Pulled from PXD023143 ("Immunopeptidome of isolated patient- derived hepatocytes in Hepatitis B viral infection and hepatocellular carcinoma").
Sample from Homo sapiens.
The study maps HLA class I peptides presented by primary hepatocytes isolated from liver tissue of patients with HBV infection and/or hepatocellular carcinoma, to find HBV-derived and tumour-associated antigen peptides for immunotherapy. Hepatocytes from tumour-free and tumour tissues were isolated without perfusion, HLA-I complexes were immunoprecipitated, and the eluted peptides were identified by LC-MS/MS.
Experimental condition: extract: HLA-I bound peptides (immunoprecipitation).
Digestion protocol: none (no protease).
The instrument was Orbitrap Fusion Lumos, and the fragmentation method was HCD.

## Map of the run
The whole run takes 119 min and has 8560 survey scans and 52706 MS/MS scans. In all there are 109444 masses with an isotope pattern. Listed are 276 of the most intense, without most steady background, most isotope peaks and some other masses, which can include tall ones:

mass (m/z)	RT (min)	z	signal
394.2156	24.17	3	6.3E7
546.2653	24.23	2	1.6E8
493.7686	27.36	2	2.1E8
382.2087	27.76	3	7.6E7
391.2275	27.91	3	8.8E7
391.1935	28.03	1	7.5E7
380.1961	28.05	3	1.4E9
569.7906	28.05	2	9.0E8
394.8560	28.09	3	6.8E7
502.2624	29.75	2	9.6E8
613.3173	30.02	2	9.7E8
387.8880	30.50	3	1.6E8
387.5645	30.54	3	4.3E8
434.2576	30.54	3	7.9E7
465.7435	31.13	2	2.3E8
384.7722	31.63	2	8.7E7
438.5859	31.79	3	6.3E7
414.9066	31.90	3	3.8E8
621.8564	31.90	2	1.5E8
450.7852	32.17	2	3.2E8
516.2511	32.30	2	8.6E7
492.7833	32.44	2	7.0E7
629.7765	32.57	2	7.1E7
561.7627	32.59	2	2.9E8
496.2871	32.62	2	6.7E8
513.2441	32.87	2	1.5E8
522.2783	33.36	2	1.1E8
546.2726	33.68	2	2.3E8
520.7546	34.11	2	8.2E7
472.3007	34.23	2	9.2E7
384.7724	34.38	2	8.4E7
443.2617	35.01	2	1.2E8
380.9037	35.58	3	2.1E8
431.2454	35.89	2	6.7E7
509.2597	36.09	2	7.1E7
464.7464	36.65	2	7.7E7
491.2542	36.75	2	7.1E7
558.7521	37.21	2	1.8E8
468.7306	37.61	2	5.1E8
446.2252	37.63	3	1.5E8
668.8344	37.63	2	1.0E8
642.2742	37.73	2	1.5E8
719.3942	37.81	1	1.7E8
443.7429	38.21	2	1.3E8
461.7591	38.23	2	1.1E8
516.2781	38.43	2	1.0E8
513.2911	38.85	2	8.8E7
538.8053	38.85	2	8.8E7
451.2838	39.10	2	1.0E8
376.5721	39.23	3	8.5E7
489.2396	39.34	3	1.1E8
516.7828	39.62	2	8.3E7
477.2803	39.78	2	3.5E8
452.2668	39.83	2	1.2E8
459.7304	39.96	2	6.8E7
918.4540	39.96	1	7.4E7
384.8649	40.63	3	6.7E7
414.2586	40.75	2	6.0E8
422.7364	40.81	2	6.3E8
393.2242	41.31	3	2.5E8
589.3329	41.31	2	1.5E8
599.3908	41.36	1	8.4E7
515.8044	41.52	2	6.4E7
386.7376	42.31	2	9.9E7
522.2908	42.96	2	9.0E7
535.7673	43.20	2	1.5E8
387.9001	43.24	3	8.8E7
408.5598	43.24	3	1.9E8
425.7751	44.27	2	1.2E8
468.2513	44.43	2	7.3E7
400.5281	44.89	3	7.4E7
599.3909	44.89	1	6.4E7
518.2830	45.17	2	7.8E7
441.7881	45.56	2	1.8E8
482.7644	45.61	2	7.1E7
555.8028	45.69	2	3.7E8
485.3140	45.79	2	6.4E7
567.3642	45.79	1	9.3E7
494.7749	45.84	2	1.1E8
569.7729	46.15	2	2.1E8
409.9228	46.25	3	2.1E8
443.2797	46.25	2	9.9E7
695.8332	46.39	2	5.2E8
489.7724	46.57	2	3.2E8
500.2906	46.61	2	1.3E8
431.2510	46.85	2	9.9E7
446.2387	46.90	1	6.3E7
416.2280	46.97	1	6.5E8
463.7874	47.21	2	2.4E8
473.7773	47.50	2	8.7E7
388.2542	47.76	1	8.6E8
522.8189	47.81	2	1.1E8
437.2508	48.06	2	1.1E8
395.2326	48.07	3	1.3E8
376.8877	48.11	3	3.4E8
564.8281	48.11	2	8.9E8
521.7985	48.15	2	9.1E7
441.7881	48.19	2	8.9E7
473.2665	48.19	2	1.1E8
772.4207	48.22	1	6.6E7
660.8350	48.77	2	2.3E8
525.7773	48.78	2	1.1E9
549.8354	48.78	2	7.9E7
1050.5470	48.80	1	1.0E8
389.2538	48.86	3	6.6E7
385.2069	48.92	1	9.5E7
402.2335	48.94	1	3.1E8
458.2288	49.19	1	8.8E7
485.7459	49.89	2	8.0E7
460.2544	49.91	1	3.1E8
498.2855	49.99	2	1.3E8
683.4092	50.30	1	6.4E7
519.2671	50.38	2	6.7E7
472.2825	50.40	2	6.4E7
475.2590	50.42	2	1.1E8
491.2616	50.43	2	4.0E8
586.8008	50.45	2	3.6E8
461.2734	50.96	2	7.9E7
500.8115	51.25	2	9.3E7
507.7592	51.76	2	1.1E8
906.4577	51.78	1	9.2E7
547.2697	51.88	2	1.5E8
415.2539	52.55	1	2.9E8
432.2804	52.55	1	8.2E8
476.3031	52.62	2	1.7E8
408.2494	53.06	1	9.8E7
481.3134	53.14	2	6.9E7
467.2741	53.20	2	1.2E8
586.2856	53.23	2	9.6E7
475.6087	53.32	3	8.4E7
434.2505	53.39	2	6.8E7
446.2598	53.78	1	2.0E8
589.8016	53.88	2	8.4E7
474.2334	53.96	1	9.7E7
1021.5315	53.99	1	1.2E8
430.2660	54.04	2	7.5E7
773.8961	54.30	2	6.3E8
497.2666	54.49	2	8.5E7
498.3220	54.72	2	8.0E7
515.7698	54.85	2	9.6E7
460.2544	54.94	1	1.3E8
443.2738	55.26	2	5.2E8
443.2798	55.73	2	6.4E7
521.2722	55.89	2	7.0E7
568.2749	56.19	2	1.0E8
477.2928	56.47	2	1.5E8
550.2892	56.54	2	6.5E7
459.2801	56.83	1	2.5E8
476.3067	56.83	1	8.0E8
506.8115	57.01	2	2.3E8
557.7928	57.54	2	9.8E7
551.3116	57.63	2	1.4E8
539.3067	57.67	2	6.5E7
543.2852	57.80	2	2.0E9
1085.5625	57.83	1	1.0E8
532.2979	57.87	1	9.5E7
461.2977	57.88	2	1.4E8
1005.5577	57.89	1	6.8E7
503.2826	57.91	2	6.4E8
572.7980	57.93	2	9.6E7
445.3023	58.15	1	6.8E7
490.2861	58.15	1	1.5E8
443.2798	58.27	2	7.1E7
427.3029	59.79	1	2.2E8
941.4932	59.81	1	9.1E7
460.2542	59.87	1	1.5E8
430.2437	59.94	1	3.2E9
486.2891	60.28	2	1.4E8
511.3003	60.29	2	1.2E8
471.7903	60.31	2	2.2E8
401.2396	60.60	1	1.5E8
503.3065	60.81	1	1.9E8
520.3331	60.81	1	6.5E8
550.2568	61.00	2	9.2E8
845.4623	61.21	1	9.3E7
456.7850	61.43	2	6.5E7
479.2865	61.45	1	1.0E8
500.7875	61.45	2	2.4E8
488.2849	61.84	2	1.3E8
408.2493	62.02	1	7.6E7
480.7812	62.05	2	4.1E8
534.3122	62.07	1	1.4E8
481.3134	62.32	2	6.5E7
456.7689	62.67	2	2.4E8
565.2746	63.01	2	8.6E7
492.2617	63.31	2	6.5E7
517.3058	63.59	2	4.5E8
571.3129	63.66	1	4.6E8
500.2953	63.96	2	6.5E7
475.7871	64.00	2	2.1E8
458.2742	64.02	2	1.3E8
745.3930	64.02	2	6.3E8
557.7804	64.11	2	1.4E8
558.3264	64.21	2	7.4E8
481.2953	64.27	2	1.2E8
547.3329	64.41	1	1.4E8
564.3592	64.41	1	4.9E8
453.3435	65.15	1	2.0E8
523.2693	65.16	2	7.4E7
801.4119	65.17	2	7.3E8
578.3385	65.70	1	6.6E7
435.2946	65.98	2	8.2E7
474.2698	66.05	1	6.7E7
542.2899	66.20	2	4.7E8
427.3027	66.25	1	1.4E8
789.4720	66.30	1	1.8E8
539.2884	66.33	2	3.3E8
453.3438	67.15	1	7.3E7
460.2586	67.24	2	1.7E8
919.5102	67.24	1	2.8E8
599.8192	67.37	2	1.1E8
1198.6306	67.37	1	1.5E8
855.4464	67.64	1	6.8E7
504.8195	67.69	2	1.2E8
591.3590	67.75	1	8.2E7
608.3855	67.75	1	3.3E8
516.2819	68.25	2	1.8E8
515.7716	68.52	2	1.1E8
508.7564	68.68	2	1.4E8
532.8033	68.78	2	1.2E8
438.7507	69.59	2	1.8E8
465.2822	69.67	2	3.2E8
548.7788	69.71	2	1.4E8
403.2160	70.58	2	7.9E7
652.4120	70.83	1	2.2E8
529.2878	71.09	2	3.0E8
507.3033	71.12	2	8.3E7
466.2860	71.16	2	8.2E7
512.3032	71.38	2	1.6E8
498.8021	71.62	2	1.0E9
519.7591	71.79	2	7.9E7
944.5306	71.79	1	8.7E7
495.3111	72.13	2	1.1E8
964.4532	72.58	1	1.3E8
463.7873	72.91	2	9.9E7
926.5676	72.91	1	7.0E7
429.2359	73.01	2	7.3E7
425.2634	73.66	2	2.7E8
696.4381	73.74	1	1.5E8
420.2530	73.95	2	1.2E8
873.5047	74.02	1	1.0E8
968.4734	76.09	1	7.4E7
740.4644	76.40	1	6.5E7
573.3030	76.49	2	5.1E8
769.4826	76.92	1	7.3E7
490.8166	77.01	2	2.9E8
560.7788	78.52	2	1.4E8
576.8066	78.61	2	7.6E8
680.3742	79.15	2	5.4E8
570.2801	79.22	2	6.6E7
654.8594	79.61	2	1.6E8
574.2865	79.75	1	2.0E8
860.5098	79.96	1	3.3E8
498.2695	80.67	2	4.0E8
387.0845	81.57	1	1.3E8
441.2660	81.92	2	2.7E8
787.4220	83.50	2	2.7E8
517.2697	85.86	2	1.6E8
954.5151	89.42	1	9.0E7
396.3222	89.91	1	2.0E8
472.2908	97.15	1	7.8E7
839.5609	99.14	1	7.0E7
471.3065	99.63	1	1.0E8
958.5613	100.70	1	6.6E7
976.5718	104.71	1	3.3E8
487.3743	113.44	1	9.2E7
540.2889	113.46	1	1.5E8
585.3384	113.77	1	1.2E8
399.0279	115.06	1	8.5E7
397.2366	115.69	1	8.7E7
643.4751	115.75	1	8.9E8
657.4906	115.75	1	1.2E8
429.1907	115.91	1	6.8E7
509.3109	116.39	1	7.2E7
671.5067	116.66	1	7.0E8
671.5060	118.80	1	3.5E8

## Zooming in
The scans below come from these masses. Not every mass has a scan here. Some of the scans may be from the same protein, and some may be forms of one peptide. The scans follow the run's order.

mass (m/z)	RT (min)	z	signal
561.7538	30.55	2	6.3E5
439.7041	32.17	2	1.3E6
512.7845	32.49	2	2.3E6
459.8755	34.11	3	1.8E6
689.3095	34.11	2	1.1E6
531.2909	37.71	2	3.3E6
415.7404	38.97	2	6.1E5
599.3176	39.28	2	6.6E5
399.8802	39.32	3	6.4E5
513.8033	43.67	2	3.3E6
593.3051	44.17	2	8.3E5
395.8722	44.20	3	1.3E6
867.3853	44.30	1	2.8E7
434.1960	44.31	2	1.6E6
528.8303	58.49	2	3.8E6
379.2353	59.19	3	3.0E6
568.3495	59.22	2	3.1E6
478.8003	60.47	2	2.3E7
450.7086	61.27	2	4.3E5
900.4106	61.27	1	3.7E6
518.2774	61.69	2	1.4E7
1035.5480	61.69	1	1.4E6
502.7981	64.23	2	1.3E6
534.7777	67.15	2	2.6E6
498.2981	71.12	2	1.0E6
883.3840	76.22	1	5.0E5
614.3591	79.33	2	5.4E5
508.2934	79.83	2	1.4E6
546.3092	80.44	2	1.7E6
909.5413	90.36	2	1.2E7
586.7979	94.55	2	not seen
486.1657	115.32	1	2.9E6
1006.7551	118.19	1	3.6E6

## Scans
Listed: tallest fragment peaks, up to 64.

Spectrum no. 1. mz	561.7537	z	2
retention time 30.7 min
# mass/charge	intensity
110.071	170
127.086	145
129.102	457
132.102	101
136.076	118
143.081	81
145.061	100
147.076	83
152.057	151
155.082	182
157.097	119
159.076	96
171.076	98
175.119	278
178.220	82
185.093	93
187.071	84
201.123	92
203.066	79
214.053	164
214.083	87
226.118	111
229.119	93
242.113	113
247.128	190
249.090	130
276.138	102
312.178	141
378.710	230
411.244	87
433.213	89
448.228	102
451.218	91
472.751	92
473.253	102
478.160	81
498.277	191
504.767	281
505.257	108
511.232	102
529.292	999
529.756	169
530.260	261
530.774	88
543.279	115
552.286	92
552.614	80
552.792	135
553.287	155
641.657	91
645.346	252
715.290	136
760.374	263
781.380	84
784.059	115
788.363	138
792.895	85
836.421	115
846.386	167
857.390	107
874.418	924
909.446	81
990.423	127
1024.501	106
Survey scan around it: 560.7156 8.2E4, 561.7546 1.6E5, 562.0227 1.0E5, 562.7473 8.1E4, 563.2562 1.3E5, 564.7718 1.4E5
Proposed peptide: TM(ox)NDFSVHR
Confidence in the match: 0.99
Annotation: [(110.071, "imm. H"), (175.119, "y(1)"), (185.093, "b(2)-CH4SO"), (249.090, "b(2)"), (312.178, "y(2)"), (411.244, "y(3)"), (478.160, "b(4)"), (498.277, "y(4)"), (511.232, "y(8)++"), (529.756, "parent-CH4SO++"), (645.346, "y(5)"), (760.374, "y(6)"), (857.390, "y(7)-NH3"), (874.418, "y(7)")]

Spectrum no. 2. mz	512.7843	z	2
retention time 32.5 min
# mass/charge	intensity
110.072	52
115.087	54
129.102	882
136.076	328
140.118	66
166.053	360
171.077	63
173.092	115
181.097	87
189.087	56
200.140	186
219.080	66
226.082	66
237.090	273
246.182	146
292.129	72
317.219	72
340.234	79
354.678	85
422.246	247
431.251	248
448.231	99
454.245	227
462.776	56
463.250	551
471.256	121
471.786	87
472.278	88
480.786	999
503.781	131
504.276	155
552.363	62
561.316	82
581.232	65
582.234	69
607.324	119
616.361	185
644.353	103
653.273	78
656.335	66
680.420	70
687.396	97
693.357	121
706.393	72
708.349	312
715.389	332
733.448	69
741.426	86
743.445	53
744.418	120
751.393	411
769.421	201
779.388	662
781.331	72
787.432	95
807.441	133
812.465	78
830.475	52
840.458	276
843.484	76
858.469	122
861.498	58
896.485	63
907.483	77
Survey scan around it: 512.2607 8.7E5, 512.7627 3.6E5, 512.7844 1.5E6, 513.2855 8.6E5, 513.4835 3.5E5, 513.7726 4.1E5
Proposed peptide: YQRLM(ox)AKV
Confidence in the match: 0.99
Annotation: [(136.076, "imm. Y"), (246.182, "y(2)"), (292.129, "b(2)"), (317.219, "y(3)"), (354.678, "b(5)++"), (431.251, "y(7)++"), (448.231, "b(3)"), (454.245, "b(7)++"), (480.786, "parent-CH4SO++"), (503.781, "parent-H2O++"), (504.276, "parent-NH3++"), (561.316, "b(4)"), (644.353, "b(5)-CH4SO"), (708.349, "b(5)"), (715.389, "b(6)-CH4SO"), (751.393, "a(6)"), (779.388, "b(6)"), (843.484, "b(7)-CH4SO"), (861.498, "y(7)"), (907.483, "b(7)")]

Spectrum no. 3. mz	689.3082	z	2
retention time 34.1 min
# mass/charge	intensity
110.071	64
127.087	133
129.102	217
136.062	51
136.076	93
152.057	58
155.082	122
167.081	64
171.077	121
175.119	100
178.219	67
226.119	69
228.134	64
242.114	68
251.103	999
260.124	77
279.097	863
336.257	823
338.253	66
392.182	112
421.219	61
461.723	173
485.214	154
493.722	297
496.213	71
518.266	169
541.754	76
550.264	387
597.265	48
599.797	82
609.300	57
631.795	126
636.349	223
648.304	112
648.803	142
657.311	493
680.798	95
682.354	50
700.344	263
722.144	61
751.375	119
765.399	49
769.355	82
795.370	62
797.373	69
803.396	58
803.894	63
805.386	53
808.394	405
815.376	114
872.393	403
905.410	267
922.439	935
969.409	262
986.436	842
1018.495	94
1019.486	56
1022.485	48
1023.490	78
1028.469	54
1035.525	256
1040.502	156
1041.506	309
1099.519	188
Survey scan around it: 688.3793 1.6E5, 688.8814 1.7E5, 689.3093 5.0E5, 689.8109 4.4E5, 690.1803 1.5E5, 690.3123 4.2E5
Proposed peptide: DYINGDSKYM(ox)R
Confidence in the match: 0.99
Annotation: [(136.076, "imm. Y"), (175.119, "y(1)"), (228.134, "internal IN"), (251.103, "a(2)"), (279.097, "b(2)"), (392.182, "b(3)"), (421.219, "y(3)-CH4SO"), (461.723, "y(8)-CH4SO++"), (485.214, "y(3)"), (493.722, "y(8)++"), (518.266, "y(9)-CH4SO++"), (541.754, "y(9)-NH3++"), (550.264, "y(9)++"), (599.797, "y(10)-CH4SO++"), (631.795, "y(10)++"), (636.349, "y(5)-CH4SO"), (657.311, "parent-CH4SO++"), (680.798, "parent-NH3++"), (700.344, "y(5)"), (751.375, "y(6)-CH4SO"), (808.394, "y(7)-CH4SO"), (815.376, "y(6)"), (872.393, "y(7)"), (922.439, "y(8)-CH4SO"), (969.409, "y(8)-NH3"), (986.436, "y(8)"), (1035.525, "y(9)-CH4SO"), (1099.519, "y(9)")]

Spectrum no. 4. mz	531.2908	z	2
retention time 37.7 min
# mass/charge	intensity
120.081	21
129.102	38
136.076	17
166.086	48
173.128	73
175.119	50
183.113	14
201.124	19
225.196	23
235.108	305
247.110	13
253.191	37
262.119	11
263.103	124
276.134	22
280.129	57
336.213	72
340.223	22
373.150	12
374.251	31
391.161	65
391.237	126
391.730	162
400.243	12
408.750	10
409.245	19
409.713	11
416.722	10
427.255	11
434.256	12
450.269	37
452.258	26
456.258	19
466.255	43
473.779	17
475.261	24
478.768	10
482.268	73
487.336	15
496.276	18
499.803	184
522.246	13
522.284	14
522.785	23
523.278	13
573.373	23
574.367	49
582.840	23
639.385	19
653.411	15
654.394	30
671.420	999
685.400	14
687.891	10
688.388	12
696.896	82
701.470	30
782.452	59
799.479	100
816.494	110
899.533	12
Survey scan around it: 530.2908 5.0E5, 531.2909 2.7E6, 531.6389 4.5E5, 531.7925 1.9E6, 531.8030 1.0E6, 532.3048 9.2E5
Proposed peptide: DFQPSIAKR
Confidence in the match: 0.99
Annotation: [(120.081, "imm. F"), (173.128, "internal SI-CO"), (175.119, "y(1)"), (183.113, "internal SI-H2O"), (201.124, "internal SI"), (235.108, "a(2)"), (263.103, "b(2)"), (276.134, "internal FQ"), (336.213, "y(6)++"), (373.150, "b(3)-H2O"), (374.251, "y(3)"), (391.161, "b(3)"), (391.237, "y(7)-H2O++"), (391.730, "y(7)-NH3++"), (400.243, "y(7)++"), (473.779, "y(8)++"), (487.336, "y(4)"), (522.284, "parent-H2O++"), (574.367, "y(5)"), (653.411, "y(6)-H2O"), (654.394, "y(6)-NH3"), (671.420, "y(6)"), (782.452, "y(7)-NH3"), (799.479, "y(7)")]

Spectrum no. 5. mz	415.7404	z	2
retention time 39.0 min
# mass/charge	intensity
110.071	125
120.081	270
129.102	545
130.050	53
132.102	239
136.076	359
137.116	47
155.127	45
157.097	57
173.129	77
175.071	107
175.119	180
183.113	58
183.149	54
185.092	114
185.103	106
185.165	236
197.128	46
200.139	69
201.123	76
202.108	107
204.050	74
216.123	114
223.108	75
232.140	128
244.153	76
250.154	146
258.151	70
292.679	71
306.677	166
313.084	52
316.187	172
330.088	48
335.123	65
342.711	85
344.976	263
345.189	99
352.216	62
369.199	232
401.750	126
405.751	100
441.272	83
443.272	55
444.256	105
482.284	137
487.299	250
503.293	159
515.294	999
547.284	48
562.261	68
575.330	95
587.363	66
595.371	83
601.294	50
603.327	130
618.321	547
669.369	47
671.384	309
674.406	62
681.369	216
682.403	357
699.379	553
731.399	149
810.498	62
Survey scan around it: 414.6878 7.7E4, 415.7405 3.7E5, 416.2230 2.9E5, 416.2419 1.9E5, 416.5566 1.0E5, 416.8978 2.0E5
Proposed peptide: TSRVAPSI
Confidence in the match: 0.95
Annotation: [(132.102, "y(1)"), (201.123, "y(2)-H2O"), (258.151, "b(5)++"), (306.677, "b(6)++"), (316.187, "y(3)"), (345.189, "b(3)"), (444.256, "b(4)"), (487.299, "a(5)"), (515.294, "b(5)"), (671.384, "a(7)"), (681.369, "b(7)-H2O"), (699.379, "b(7)")]

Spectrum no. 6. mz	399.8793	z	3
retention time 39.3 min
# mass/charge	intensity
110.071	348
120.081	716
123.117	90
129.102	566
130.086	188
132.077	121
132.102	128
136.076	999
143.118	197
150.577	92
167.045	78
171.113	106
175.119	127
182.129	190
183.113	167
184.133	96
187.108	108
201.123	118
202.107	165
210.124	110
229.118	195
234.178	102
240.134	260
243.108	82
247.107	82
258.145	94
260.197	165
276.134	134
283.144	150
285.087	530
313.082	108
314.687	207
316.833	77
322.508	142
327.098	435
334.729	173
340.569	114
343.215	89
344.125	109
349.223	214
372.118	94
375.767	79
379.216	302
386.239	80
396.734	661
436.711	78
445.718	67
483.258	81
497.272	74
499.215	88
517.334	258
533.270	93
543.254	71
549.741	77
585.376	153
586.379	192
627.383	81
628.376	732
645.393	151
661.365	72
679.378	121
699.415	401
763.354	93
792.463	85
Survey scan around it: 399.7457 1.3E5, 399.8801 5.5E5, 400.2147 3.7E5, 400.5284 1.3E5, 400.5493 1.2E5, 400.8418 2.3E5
Proposed peptide: NQYFQKEKI
Confidence in the match: 0.95
Annotation: [(120.081, "imm. F"), (132.102, "y(1)"), (136.076, "imm. Y"), (243.108, "b(2)"), (260.197, "y(2)"), (314.687, "y(5)-NH3++"), (386.239, "internal KEK"), (396.734, "y(6)++"), (517.334, "y(4)"), (533.270, "internal FQKE"), (627.383, "y(5)-H2O"), (645.393, "y(5)"), (792.463, "y(6)")]

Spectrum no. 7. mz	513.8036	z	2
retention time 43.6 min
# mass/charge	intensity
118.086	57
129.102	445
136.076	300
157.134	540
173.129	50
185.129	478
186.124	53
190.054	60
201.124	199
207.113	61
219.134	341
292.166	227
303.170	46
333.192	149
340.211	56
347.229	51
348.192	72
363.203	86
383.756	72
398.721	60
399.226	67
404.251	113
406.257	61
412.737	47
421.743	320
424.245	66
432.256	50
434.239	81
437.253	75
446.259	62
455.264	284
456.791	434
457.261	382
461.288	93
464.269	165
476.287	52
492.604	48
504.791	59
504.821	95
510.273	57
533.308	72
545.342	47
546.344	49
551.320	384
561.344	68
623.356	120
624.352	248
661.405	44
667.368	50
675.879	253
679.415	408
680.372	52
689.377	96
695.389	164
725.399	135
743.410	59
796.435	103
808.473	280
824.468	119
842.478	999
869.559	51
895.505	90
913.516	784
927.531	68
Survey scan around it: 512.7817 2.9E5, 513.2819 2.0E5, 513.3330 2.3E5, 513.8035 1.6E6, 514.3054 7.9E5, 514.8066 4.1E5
Proposed peptide: IAYKFGKTV
Confidence in the match: 0.99
Annotation: [(118.086, "y(1)"), (136.076, "imm. Y"), (157.134, "a(2)"), (185.129, "b(2)"), (186.124, "internal GK"), (201.124, "y(2)-H2O"), (219.134, "y(2)"), (292.166, "internal YK"), (333.192, "internal KFG"), (340.211, "y(6)++"), (347.229, "y(3)"), (348.192, "b(3)"), (363.203, "internal AYK"), (404.251, "y(4)"), (412.737, "y(7)-H2O++"), (421.743, "y(7)++"), (434.239, "internal FGKT"), (446.259, "b(8)-H2O++"), (455.264, "b(8)++"), (457.261, "y(8)++"), (461.288, "internal KFGK"), (476.287, "b(4)"), (510.273, "internal AYKF"), (533.308, "y(5)-H2O"), (551.320, "y(5)"), (623.356, "b(5)"), (661.405, "y(6)-H2O"), (679.415, "y(6)"), (680.372, "b(6)"), (808.473, "b(7)"), (824.468, "y(7)-H2O"), (842.478, "y(7)"), (895.505, "y(8)-H2O"), (913.516, "y(8)")]

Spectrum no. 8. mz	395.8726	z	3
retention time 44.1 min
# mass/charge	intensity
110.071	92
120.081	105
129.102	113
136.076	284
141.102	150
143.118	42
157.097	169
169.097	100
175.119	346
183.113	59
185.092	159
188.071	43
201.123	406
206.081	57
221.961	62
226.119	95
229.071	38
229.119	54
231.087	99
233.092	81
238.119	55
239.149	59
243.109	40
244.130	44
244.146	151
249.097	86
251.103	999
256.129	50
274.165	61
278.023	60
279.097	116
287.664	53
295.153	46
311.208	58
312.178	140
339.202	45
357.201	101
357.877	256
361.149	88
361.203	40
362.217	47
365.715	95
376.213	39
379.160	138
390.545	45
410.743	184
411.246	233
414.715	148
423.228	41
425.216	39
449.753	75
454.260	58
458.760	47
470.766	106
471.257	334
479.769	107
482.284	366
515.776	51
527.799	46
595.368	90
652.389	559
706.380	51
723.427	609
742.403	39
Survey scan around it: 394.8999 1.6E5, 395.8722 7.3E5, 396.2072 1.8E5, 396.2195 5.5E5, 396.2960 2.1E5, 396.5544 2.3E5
Proposed peptide: DYSPAGLAVHR
Confidence in the match: 0.99
Annotation: [(110.071, "imm. H"), (136.076, "imm. Y"), (141.102, "internal PA-CO"), (157.097, "internal SP-CO"), (169.097, "internal PA"), (175.119, "y(1)"), (185.092, "internal SP"), (226.119, "internal PAG"), (238.119, "internal SPA-H2O"), (251.103, "a(2)"), (256.129, "internal SPA"), (274.165, "y(8)+++"), (279.097, "b(2)"), (295.153, "y(2)-NH3"), (312.178, "y(2)"), (339.202, "internal PAGL"), (362.217, "y(7)++"), (410.743, "y(8)++"), (411.246, "y(3)"), (454.260, "y(9)++"), (482.284, "y(4)"), (595.368, "y(5)"), (652.389, "y(6)"), (723.427, "y(7)")]

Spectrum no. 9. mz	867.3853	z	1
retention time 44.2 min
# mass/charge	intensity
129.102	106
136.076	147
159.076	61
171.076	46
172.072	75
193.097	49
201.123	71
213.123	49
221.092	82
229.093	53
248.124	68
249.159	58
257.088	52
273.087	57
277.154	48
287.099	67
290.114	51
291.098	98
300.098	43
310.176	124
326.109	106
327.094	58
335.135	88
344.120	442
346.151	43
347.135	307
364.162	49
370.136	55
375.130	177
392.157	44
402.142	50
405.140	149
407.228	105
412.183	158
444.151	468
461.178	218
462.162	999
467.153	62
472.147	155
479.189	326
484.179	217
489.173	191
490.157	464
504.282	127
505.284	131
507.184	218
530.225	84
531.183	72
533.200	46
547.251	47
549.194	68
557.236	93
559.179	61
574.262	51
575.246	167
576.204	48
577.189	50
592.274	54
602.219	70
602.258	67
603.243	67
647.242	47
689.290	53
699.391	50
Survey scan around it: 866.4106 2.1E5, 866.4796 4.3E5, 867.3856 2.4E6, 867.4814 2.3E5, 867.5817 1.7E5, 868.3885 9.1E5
Proposed peptide: DGNGYISAA
Confidence in the match: 0.90
Annotation: [(136.076, "imm. Y"), (229.093, "internal GNG"), (248.124, "y(3)"), (287.099, "b(3)"), (326.109, "b(4)-H2O"), (327.094, "b(4)-NH3"), (335.135, "internal NGY"), (344.120, "b(4)"), (392.157, "internal GNGY"), (479.189, "a(5)"), (489.173, "b(5)-H2O"), (490.157, "b(5)-NH3"), (507.184, "b(5)"), (602.258, "b(6)-H2O"), (603.243, "b(6)-NH3"), (689.290, "b(7)-H2O")]

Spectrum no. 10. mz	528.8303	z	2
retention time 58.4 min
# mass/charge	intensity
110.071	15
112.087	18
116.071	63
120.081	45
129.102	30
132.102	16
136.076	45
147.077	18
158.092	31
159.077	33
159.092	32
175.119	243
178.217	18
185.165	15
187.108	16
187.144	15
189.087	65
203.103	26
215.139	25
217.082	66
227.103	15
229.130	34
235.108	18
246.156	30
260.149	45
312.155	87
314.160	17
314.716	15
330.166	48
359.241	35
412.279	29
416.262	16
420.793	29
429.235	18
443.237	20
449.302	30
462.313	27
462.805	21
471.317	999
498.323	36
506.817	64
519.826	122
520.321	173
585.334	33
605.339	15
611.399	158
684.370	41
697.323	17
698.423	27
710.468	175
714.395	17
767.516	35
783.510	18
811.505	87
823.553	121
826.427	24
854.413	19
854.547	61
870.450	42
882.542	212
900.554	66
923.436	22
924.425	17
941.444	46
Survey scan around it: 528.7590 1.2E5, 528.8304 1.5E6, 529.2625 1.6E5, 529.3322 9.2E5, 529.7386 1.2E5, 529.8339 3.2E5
Proposed peptide: DTLVRILAR
Confidence in the match: 0.99
Annotation: [(112.087, "imm. R-NH3"), (158.092, "y(1)-NH3"), (175.119, "y(1)"), (187.144, "internal TL-CO"), (189.087, "a(2)"), (215.139, "internal TL"), (217.082, "b(2)"), (229.130, "y(2)-NH3"), (246.156, "y(2)"), (312.155, "b(3)-H2O"), (314.716, "y(5)++"), (330.166, "b(3)"), (359.241, "y(3)"), (412.279, "y(7)-NH3++"), (420.793, "y(7)++"), (429.235, "b(4)"), (462.313, "y(8)-H2O++"), (462.805, "y(8)-NH3++"), (471.317, "y(8)++"), (519.826, "parent-H2O++"), (520.321, "parent-NH3++"), (585.334, "b(5)"), (611.399, "y(5)-NH3"), (698.423, "b(6)"), (710.468, "y(6)-NH3"), (783.510, "a(7)"), (811.505, "b(7)"), (823.553, "y(7)-NH3"), (854.547, "a(8)"), (882.542, "b(8)")]

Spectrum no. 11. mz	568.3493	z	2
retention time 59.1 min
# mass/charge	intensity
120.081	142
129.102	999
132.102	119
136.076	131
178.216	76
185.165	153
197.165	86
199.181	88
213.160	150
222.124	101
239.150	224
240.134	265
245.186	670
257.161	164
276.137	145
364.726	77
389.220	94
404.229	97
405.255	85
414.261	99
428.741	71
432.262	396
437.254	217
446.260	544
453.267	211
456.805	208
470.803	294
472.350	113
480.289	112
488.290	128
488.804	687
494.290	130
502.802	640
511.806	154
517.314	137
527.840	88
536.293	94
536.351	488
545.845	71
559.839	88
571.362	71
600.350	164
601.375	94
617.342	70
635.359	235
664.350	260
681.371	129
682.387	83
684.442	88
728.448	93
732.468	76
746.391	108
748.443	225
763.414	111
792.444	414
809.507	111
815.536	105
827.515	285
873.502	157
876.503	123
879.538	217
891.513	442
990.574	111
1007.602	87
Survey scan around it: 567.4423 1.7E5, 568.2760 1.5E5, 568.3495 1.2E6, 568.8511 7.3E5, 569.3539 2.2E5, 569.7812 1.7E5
Proposed peptide: KQFLM(ox)KVLI
Confidence in the match: 0.99
Annotation: [(120.081, "imm. F"), (132.102, "y(1)"), (185.165, "internal VL-CO"), (213.160, "internal VL"), (239.150, "b(2)-H2O"), (240.134, "b(2)-NH3"), (245.186, "y(2)"), (257.161, "b(2)"), (276.137, "internal QF"), (389.220, "internal QFL"), (404.229, "b(3)"), (437.254, "b(7)-H2O++"), (446.260, "b(7)++"), (472.350, "y(4)"), (488.290, "internal LM(ox)KV"), (494.290, "b(8)-NH3++"), (502.802, "b(8)++"), (517.314, "b(4)"), (536.293, "internal FLM(ox)K"), (536.351, "parent-CH4SO++"), (559.839, "parent-NH3++"), (600.350, "b(5)-CH4SO"), (664.350, "b(5)"), (728.448, "b(6)-CH4SO"), (732.468, "y(6)"), (792.444, "b(6)"), (815.536, "y(7)-CH4SO"), (827.515, "b(7)-CH4SO"), (873.502, "b(7)-H2O"), (879.538, "y(7)"), (891.513, "b(7)"), (990.574, "y(8)-NH3"), (1007.602, "y(8)")]

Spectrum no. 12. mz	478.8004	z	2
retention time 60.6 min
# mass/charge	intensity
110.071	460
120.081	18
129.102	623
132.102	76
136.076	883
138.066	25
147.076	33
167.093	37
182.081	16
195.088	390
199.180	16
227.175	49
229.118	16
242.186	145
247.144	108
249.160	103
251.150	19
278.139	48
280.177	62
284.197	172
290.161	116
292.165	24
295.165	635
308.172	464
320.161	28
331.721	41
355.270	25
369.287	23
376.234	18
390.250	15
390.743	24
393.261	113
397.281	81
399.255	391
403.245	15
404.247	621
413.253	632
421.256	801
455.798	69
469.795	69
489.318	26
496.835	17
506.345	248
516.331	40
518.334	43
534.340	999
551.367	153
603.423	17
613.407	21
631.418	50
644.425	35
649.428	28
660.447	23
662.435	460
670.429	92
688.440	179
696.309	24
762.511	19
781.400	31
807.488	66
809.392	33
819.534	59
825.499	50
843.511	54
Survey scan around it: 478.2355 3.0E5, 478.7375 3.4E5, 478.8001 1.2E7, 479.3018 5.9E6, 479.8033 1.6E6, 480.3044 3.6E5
Proposed peptide: HGIILKYI
Confidence in the match: 0.99
Annotation: [(110.071, "imm. H"), (132.102, "y(1)"), (136.076, "imm. Y"), (167.093, "a(2)"), (195.088, "b(2)"), (199.180, "internal II-CO"), (227.175, "internal II"), (242.186, "internal LK"), (280.177, "a(3)"), (284.197, "internal GII"), (290.161, "b(3)-H2O"), (292.165, "internal KY"), (295.165, "y(2)"), (308.172, "b(3)"), (331.721, "b(6)++"), (355.270, "internal ILK"), (393.261, "a(4)"), (397.281, "internal GIIL"), (403.245, "b(4)-H2O"), (404.247, "b(7)-H2O++"), (413.253, "b(7)++"), (421.256, "b(4)"), (469.795, "parent-H2O++"), (506.345, "a(5)"), (516.331, "b(5)-H2O"), (518.334, "y(4)-H2O"), (534.340, "b(5)"), (644.425, "b(6)-H2O"), (649.428, "y(5)"), (662.435, "b(6)"), (762.511, "y(6)"), (807.488, "b(7)-H2O"), (819.534, "y(7)"), (825.499, "b(7)")]

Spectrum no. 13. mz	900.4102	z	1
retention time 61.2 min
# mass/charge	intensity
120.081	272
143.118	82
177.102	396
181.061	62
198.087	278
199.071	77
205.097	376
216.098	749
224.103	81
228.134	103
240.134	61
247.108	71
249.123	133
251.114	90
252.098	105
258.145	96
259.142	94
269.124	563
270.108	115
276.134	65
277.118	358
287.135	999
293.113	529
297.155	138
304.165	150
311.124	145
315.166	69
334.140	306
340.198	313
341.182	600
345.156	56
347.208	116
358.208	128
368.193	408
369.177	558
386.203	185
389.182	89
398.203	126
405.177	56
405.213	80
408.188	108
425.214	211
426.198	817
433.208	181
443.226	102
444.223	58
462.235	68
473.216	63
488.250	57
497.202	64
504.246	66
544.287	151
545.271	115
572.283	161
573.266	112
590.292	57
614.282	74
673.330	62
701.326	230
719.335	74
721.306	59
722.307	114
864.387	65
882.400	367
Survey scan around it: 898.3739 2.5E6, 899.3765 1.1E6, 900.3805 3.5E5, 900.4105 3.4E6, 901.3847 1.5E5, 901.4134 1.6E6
Proposed peptide: QSAVGFEY
Confidence in the match: 0.99
Annotation: [(120.081, "imm. F"), (177.102, "internal GF-CO"), (205.097, "internal GF"), (216.098, "b(2)"), (228.134, "internal AVG"), (240.134, "internal SAV-H2O"), (249.123, "internal FE-CO"), (258.145, "internal SAV"), (259.142, "a(3)"), (277.118, "internal FE"), (287.135, "b(3)"), (293.113, "y(2)-H2O"), (304.165, "internal VGF"), (311.124, "y(2)"), (315.166, "internal SAVG"), (334.140, "internal GFE"), (358.208, "a(4)"), (368.193, "b(4)-H2O"), (369.177, "b(4)-NH3"), (386.203, "b(4)"), (425.214, "b(5)-H2O"), (426.198, "b(5)-NH3"), (433.208, "internal VGFE"), (443.226, "b(5)"), (497.202, "y(4)-H2O"), (572.283, "b(6)-H2O"), (573.266, "b(6)-NH3"), (590.292, "b(6)"), (614.282, "y(5)"), (701.326, "b(7)-H2O"), (719.335, "b(7)"), (882.400, "parent-H2O")]

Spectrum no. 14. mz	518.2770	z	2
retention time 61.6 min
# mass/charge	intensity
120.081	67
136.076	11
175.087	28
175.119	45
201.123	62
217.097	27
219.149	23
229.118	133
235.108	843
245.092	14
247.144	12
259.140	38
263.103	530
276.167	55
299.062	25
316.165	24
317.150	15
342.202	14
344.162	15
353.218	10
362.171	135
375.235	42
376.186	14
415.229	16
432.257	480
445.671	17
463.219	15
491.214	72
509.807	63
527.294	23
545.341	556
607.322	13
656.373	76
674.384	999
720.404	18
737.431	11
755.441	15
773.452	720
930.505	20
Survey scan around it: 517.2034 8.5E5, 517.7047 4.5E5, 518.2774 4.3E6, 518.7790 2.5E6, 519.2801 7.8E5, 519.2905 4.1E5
Proposed peptide: DFVELGVTR
Confidence in the match: 0.99
Annotation: [(120.081, "imm. F"), (175.119, "y(1)"), (201.123, "internal VT"), (219.149, "internal FV-CO"), (229.118, "internal VE"), (235.108, "a(2)"), (245.092, "b(2)-H2O"), (247.144, "internal FV"), (259.140, "y(2)-NH3"), (263.103, "b(2)"), (276.167, "y(2)"), (342.202, "internal VEL"), (344.162, "b(3)-H2O"), (362.171, "b(3)"), (375.235, "y(3)"), (376.186, "internal FVE"), (415.229, "y(4)-NH3"), (432.257, "y(4)"), (463.219, "a(4)"), (491.214, "b(4)"), (545.341, "y(5)"), (656.373, "y(6)-H2O"), (674.384, "y(6)"), (755.441, "y(7)-H2O"), (773.452, "y(7)")]

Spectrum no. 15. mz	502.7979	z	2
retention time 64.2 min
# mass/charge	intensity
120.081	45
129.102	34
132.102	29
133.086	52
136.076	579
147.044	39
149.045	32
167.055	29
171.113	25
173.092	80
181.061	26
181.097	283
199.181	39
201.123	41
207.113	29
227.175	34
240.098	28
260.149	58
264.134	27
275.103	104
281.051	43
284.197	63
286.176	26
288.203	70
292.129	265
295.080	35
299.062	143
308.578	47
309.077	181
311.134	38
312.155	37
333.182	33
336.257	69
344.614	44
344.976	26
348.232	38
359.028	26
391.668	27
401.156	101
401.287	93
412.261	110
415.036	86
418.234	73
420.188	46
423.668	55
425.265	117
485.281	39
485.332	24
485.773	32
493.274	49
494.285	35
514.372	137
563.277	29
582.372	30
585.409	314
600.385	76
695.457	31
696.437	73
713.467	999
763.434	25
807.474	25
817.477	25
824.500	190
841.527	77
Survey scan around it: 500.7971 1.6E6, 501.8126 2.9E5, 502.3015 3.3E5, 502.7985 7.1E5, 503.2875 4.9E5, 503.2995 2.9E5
Proposed peptide: YQQALLRI
Confidence in the match: 0.99
Annotation: [(132.102, "y(1)"), (136.076, "imm. Y"), (199.181, "internal LL-CO"), (227.175, "internal LL"), (264.134, "a(2)"), (275.103, "b(2)-NH3"), (288.203, "y(2)"), (292.129, "b(2)"), (401.287, "y(3)"), (420.188, "b(3)"), (494.285, "parent-NH3++"), (514.372, "y(4)"), (585.409, "y(5)"), (696.437, "y(6)-NH3"), (713.467, "y(6)"), (824.500, "y(7)-NH3"), (841.527, "y(7)")]

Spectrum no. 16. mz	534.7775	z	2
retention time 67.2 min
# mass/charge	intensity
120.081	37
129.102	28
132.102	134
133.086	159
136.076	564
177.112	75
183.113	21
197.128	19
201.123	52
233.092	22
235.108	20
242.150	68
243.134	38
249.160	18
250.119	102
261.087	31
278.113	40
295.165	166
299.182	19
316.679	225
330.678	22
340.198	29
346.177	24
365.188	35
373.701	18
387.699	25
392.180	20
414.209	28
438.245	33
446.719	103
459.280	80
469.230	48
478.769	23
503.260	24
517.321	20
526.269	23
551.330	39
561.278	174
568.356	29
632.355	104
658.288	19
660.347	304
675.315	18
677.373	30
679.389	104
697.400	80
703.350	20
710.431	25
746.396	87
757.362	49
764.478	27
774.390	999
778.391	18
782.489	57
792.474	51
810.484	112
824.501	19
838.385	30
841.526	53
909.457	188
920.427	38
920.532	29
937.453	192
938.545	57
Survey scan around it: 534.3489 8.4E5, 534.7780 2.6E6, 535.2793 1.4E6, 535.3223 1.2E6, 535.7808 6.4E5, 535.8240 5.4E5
Proposed peptide: AARDFVNYL
Confidence in the match: 0.99
Annotation: [(120.081, "imm. F"), (132.102, "y(1)"), (136.076, "imm. Y"), (250.119, "internal NY-CO"), (278.113, "internal NY"), (295.165, "y(2)"), (299.182, "b(3)"), (330.678, "b(6)++"), (387.699, "b(7)++"), (392.180, "y(3)-NH3"), (414.209, "b(4)"), (469.230, "b(8)++"), (526.269, "parent-NH3++"), (561.278, "b(5)"), (632.355, "a(6)"), (660.347, "b(6)"), (746.396, "a(7)"), (757.362, "b(7)-NH3"), (774.390, "b(7)"), (909.457, "a(8)"), (920.427, "b(8)-NH3"), (937.453, "b(8)")]

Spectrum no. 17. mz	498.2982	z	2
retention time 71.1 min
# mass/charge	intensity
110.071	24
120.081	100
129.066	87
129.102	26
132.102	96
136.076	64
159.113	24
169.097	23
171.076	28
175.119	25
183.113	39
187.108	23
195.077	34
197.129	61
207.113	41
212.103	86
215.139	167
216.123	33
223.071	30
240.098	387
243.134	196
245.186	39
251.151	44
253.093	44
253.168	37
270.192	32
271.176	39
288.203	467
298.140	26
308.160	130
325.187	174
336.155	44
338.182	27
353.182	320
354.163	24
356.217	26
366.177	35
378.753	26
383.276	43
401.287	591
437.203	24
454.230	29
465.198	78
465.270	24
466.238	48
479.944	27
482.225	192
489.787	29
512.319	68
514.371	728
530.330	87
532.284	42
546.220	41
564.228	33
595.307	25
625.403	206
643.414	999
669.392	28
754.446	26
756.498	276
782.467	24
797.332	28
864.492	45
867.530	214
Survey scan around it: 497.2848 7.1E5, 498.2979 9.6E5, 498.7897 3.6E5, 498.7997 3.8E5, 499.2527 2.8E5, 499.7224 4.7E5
Proposed peptide: (pyro)-QQLELIRL
Confidence in the match: 0.99
Annotation: [(132.102, "y(1)"), (212.103, "a(2)"), (215.139, "internal LE-CO"), (223.071, "b(2)-NH3"), (240.098, "b(2)"), (243.134, "internal LE"), (270.192, "y(2)-H2O"), (271.176, "y(2)-NH3"), (288.203, "y(2)"), (325.187, "a(3)"), (336.155, "b(3)-NH3"), (353.182, "b(3)"), (356.217, "internal LEL"), (378.753, "y(6)++"), (383.276, "y(3)-H2O"), (401.287, "y(3)"), (454.230, "a(4)"), (465.198, "b(4)-NH3"), (482.225, "b(4)"), (489.787, "parent-NH3++"), (512.319, "internal ELIR"), (514.371, "y(4)"), (595.307, "b(5)"), (625.403, "y(5)-H2O"), (643.414, "y(5)"), (756.498, "y(6)"), (864.492, "b(7)"), (867.530, "y(7)-NH3")]

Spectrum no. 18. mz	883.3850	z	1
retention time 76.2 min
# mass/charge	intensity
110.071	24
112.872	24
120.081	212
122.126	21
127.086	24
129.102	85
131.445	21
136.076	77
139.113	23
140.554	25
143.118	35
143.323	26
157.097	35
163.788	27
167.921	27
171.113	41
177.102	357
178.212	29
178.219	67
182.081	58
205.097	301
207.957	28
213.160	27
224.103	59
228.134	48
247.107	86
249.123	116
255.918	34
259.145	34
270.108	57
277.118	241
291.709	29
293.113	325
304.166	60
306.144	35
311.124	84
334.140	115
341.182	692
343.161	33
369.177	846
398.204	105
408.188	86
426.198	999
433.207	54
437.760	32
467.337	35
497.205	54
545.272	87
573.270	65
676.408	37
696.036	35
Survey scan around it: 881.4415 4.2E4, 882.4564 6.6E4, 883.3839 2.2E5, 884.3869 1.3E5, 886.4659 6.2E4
Compared with scan 13, this peptide measures about 17.03 Da lighter. Shared peaks include that scan's y(2). Moved by the same mass: scan 13's b(3) to 270.108, b(4) to 369.177, b(5) to 426.198, b(6) to 573.270.
Proposed peptide: (pyro)-QSAVGFEY
Confidence in the match: 0.98
Annotation: [(120.081, "imm. F"), (129.102, "internal VG-CO"), (136.076, "imm. Y"), (143.118, "internal AV-CO"), (157.097, "internal VG"), (171.113, "internal AV"), (177.102, "internal GF-CO"), (182.081, "y(1)"), (205.097, "internal GF"), (228.134, "internal AVG"), (249.123, "internal FE-CO"), (270.108, "b(3)"), (277.118, "internal FE"), (293.113, "y(2)-H2O"), (304.166, "internal VGF"), (311.124, "y(2)"), (334.140, "internal GFE"), (341.182, "a(4)"), (369.177, "b(4)"), (398.204, "a(5)"), (408.188, "b(5)-H2O"), (426.198, "b(5)"), (433.207, "internal VGFE"), (497.205, "y(4)-H2O"), (545.272, "a(6)"), (573.270, "b(6)")]

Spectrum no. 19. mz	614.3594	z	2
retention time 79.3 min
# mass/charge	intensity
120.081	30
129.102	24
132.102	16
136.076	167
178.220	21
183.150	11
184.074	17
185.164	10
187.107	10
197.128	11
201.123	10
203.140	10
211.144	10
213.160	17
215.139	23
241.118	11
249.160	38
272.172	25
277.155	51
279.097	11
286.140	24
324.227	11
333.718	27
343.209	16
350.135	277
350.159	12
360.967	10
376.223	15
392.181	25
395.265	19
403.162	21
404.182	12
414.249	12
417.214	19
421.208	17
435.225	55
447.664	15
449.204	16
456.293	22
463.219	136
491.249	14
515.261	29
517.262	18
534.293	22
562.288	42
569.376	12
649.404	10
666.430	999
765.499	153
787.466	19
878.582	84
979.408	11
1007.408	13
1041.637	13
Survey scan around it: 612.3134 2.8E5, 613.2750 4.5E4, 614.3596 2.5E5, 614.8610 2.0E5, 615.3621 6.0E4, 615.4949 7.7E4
Proposed peptide: ADYLVPILAPR
Confidence in the match: 0.99
Annotation: [(136.076, "imm. Y"), (183.150, "internal PI-CO"), (185.164, "internal LV-CO"), (197.128, "internal VP"), (211.144, "internal PI"), (213.160, "internal LV"), (249.160, "internal YL-CO"), (272.172, "y(2)"), (277.155, "internal YL"), (279.097, "internal DY"), (324.227, "internal PIL"), (333.718, "y(6)++"), (343.209, "y(3)"), (350.135, "b(3)"), (376.223, "internal YLV"), (392.181, "internal DYL"), (395.265, "internal PILA"), (435.225, "a(4)"), (456.293, "y(4)"), (463.219, "b(4)"), (491.249, "internal DYLV"), (534.293, "a(5)"), (562.288, "b(5)"), (569.376, "y(5)"), (649.404, "y(6)-NH3"), (666.430, "y(6)"), (765.499, "y(7)"), (878.582, "y(8)"), (1041.637, "y(9)")]

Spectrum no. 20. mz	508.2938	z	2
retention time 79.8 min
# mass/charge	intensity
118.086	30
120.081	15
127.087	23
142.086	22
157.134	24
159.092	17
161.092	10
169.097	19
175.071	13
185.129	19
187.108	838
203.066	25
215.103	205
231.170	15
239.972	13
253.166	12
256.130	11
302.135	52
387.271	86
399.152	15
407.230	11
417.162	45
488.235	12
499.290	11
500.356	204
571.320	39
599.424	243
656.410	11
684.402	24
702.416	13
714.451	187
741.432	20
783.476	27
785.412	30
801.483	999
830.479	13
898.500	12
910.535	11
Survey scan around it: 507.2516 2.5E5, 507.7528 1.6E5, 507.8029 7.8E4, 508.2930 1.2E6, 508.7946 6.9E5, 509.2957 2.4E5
Proposed peptide: DVSDVIRLV
Confidence in the match: 0.99
Annotation: [(118.086, "y(1)"), (175.071, "internal SD-CO"), (187.108, "a(2)"), (203.066, "internal SD"), (215.103, "b(2)"), (231.170, "y(2)"), (302.135, "b(3)"), (387.271, "y(3)"), (399.152, "b(4)-H2O"), (417.162, "b(4)"), (499.290, "parent-H2O++"), (500.356, "y(4)"), (599.424, "y(5)"), (714.451, "y(6)"), (783.476, "y(7)-H2O"), (785.412, "b(7)"), (801.483, "y(7)"), (898.500, "b(8)")]

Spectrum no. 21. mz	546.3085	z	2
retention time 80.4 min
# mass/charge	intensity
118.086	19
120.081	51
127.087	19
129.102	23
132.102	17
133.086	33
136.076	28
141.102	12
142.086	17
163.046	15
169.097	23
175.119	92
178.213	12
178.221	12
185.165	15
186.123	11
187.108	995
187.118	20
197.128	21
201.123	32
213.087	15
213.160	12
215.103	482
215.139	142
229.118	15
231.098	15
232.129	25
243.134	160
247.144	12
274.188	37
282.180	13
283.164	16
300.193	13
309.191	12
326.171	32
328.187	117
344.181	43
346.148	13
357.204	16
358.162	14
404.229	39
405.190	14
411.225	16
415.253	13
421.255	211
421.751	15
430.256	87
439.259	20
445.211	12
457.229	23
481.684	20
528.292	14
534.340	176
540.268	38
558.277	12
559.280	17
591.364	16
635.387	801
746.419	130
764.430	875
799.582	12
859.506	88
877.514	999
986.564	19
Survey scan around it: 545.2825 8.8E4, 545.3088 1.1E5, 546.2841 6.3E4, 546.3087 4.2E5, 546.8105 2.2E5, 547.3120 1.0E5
Proposed peptide: DVLETIFVR
Confidence in the match: 0.99
Annotation: [(120.081, "imm. F"), (175.119, "y(1)"), (185.165, "internal VL-CO"), (187.108, "a(2)"), (197.128, "internal TI-H2O"), (213.087, "internal ET-H2O"), (213.160, "internal VL"), (215.103, "b(2)"), (215.139, "internal TI"), (231.098, "internal ET"), (243.134, "internal LE"), (247.144, "internal FV"), (274.188, "y(2)"), (300.193, "a(3)"), (309.191, "y(5)-H2O++"), (326.171, "internal LET-H2O"), (328.187, "b(3)"), (344.181, "internal LET"), (404.229, "y(3)-NH3"), (421.255, "y(3)"), (430.256, "y(7)-H2O++"), (439.259, "y(7)++"), (457.229, "b(4)"), (534.340, "y(4)"), (540.268, "b(5)-H2O"), (558.277, "b(5)"), (635.387, "y(5)"), (746.419, "y(6)-H2O"), (764.430, "y(6)"), (859.506, "y(7)-H2O"), (877.514, "y(7)")]

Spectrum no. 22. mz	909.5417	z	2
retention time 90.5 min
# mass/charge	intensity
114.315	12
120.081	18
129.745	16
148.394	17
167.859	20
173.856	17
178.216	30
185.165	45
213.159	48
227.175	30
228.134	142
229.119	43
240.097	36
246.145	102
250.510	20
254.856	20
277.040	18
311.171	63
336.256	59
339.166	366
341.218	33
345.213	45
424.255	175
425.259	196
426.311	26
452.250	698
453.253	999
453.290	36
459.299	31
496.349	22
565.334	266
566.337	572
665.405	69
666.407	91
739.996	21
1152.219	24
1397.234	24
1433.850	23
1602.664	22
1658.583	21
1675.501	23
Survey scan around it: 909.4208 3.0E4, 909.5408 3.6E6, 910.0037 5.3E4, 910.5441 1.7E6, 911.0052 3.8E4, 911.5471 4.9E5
Proposed peptide: unidentified

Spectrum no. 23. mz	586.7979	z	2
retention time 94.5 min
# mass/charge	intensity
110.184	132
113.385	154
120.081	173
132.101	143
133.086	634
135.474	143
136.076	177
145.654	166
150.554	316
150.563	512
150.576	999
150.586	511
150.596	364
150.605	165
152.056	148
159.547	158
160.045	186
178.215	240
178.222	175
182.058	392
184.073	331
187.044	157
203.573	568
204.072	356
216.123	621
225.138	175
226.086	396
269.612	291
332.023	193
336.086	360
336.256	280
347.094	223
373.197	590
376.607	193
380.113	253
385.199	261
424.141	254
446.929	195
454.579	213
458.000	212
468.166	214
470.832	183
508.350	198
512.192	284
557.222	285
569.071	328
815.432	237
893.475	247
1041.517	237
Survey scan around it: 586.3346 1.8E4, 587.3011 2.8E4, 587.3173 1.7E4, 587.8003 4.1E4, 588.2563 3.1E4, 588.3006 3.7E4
Proposed peptide: not identified

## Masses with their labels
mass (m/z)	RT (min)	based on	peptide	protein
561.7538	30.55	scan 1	TM(ox)NDFSVHR	GRK2
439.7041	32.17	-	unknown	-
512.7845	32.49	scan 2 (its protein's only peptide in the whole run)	YQRLM(ox)AKV	GOLGA3 (rests on one peptide)
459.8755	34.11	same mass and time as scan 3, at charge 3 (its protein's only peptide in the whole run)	DYINGDSKYM(ox)R	PARP11 (rests on one peptide)
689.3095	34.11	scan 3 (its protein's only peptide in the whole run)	DYINGDSKYM(ox)R	PARP11 (rests on one peptide)
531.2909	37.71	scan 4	DFQPSIAKR	PPP2R5A
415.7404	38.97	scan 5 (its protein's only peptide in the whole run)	TSRVAPSI	ATP6V0A2 (rests on one peptide)
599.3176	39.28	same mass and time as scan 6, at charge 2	NQYFQKEKI	DHX9
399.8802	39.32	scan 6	NQYFQKEKI	DHX9
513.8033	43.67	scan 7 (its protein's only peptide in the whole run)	IAYKFGKTV	SARAF (rests on one peptide)
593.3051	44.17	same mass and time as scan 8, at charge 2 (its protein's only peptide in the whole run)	DYSPAGLAVHR	HECA (rests on one peptide)
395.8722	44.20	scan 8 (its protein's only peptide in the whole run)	DYSPAGLAVHR	HECA (rests on one peptide)
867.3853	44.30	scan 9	DGNGYISAA	CALM1
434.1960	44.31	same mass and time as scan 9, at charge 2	DGNGYISAA	CALM1
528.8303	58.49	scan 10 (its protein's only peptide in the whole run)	DTLVRILAR	DNASE1L1 (rests on one peptide)
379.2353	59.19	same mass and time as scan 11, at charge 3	KQFLM(ox)KVLI	PPP2R5A
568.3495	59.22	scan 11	KQFLM(ox)KVLI	PPP2R5A
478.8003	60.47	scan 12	HGIILKYI	ARL6IP1
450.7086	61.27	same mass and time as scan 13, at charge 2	QSAVGFEY	CTTN
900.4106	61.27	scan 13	QSAVGFEY	CTTN
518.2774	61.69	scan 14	DFVELGVTR	SHANK3
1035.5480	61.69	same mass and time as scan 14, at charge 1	DFVELGVTR	SHANK3
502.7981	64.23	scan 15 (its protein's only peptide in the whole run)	YQQALLRI	SERTAD3 (rests on one peptide)
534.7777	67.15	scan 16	AARDFVNYL	DHX9
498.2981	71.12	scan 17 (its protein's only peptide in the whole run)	(pyro)-QQLELIRL	CEP85 (rests on one peptide)
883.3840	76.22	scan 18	(pyro)-QSAVGFEY	CTTN
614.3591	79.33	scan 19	ADYLVPILAPR	ARL6IP1
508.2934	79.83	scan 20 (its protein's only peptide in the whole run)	DVSDVIRLV	MCF2L (rests on one peptide)
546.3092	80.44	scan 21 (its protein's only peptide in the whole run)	DVLETIFVR	ATG13 (rests on one peptide)
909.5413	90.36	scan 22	unknown	-
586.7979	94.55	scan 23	unknown	-
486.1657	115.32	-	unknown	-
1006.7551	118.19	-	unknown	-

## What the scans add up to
- Scans 4 and 11: 2 peptides of Serine/threonine-protein phosphatase 2A 56 kDa regulatory subunit alpha isoform (PPP2R5A, Q15172). These scans cover residues 174-182 and 269-277 of its 486 residues.
- Scans 6 and 16: 2 peptides of ATP-dependent RNA helicase A (DHX9, Q08211). These scans cover residues 61-69 and 186-194 of its 1270 residues.
- Scans 12 and 19: 2 peptides of ADP-ribosylation factor-like protein 6-interacting protein 1 (ARL6IP1, Q15041). These scans cover residues 80-90 and 177-184 of its 203 residues.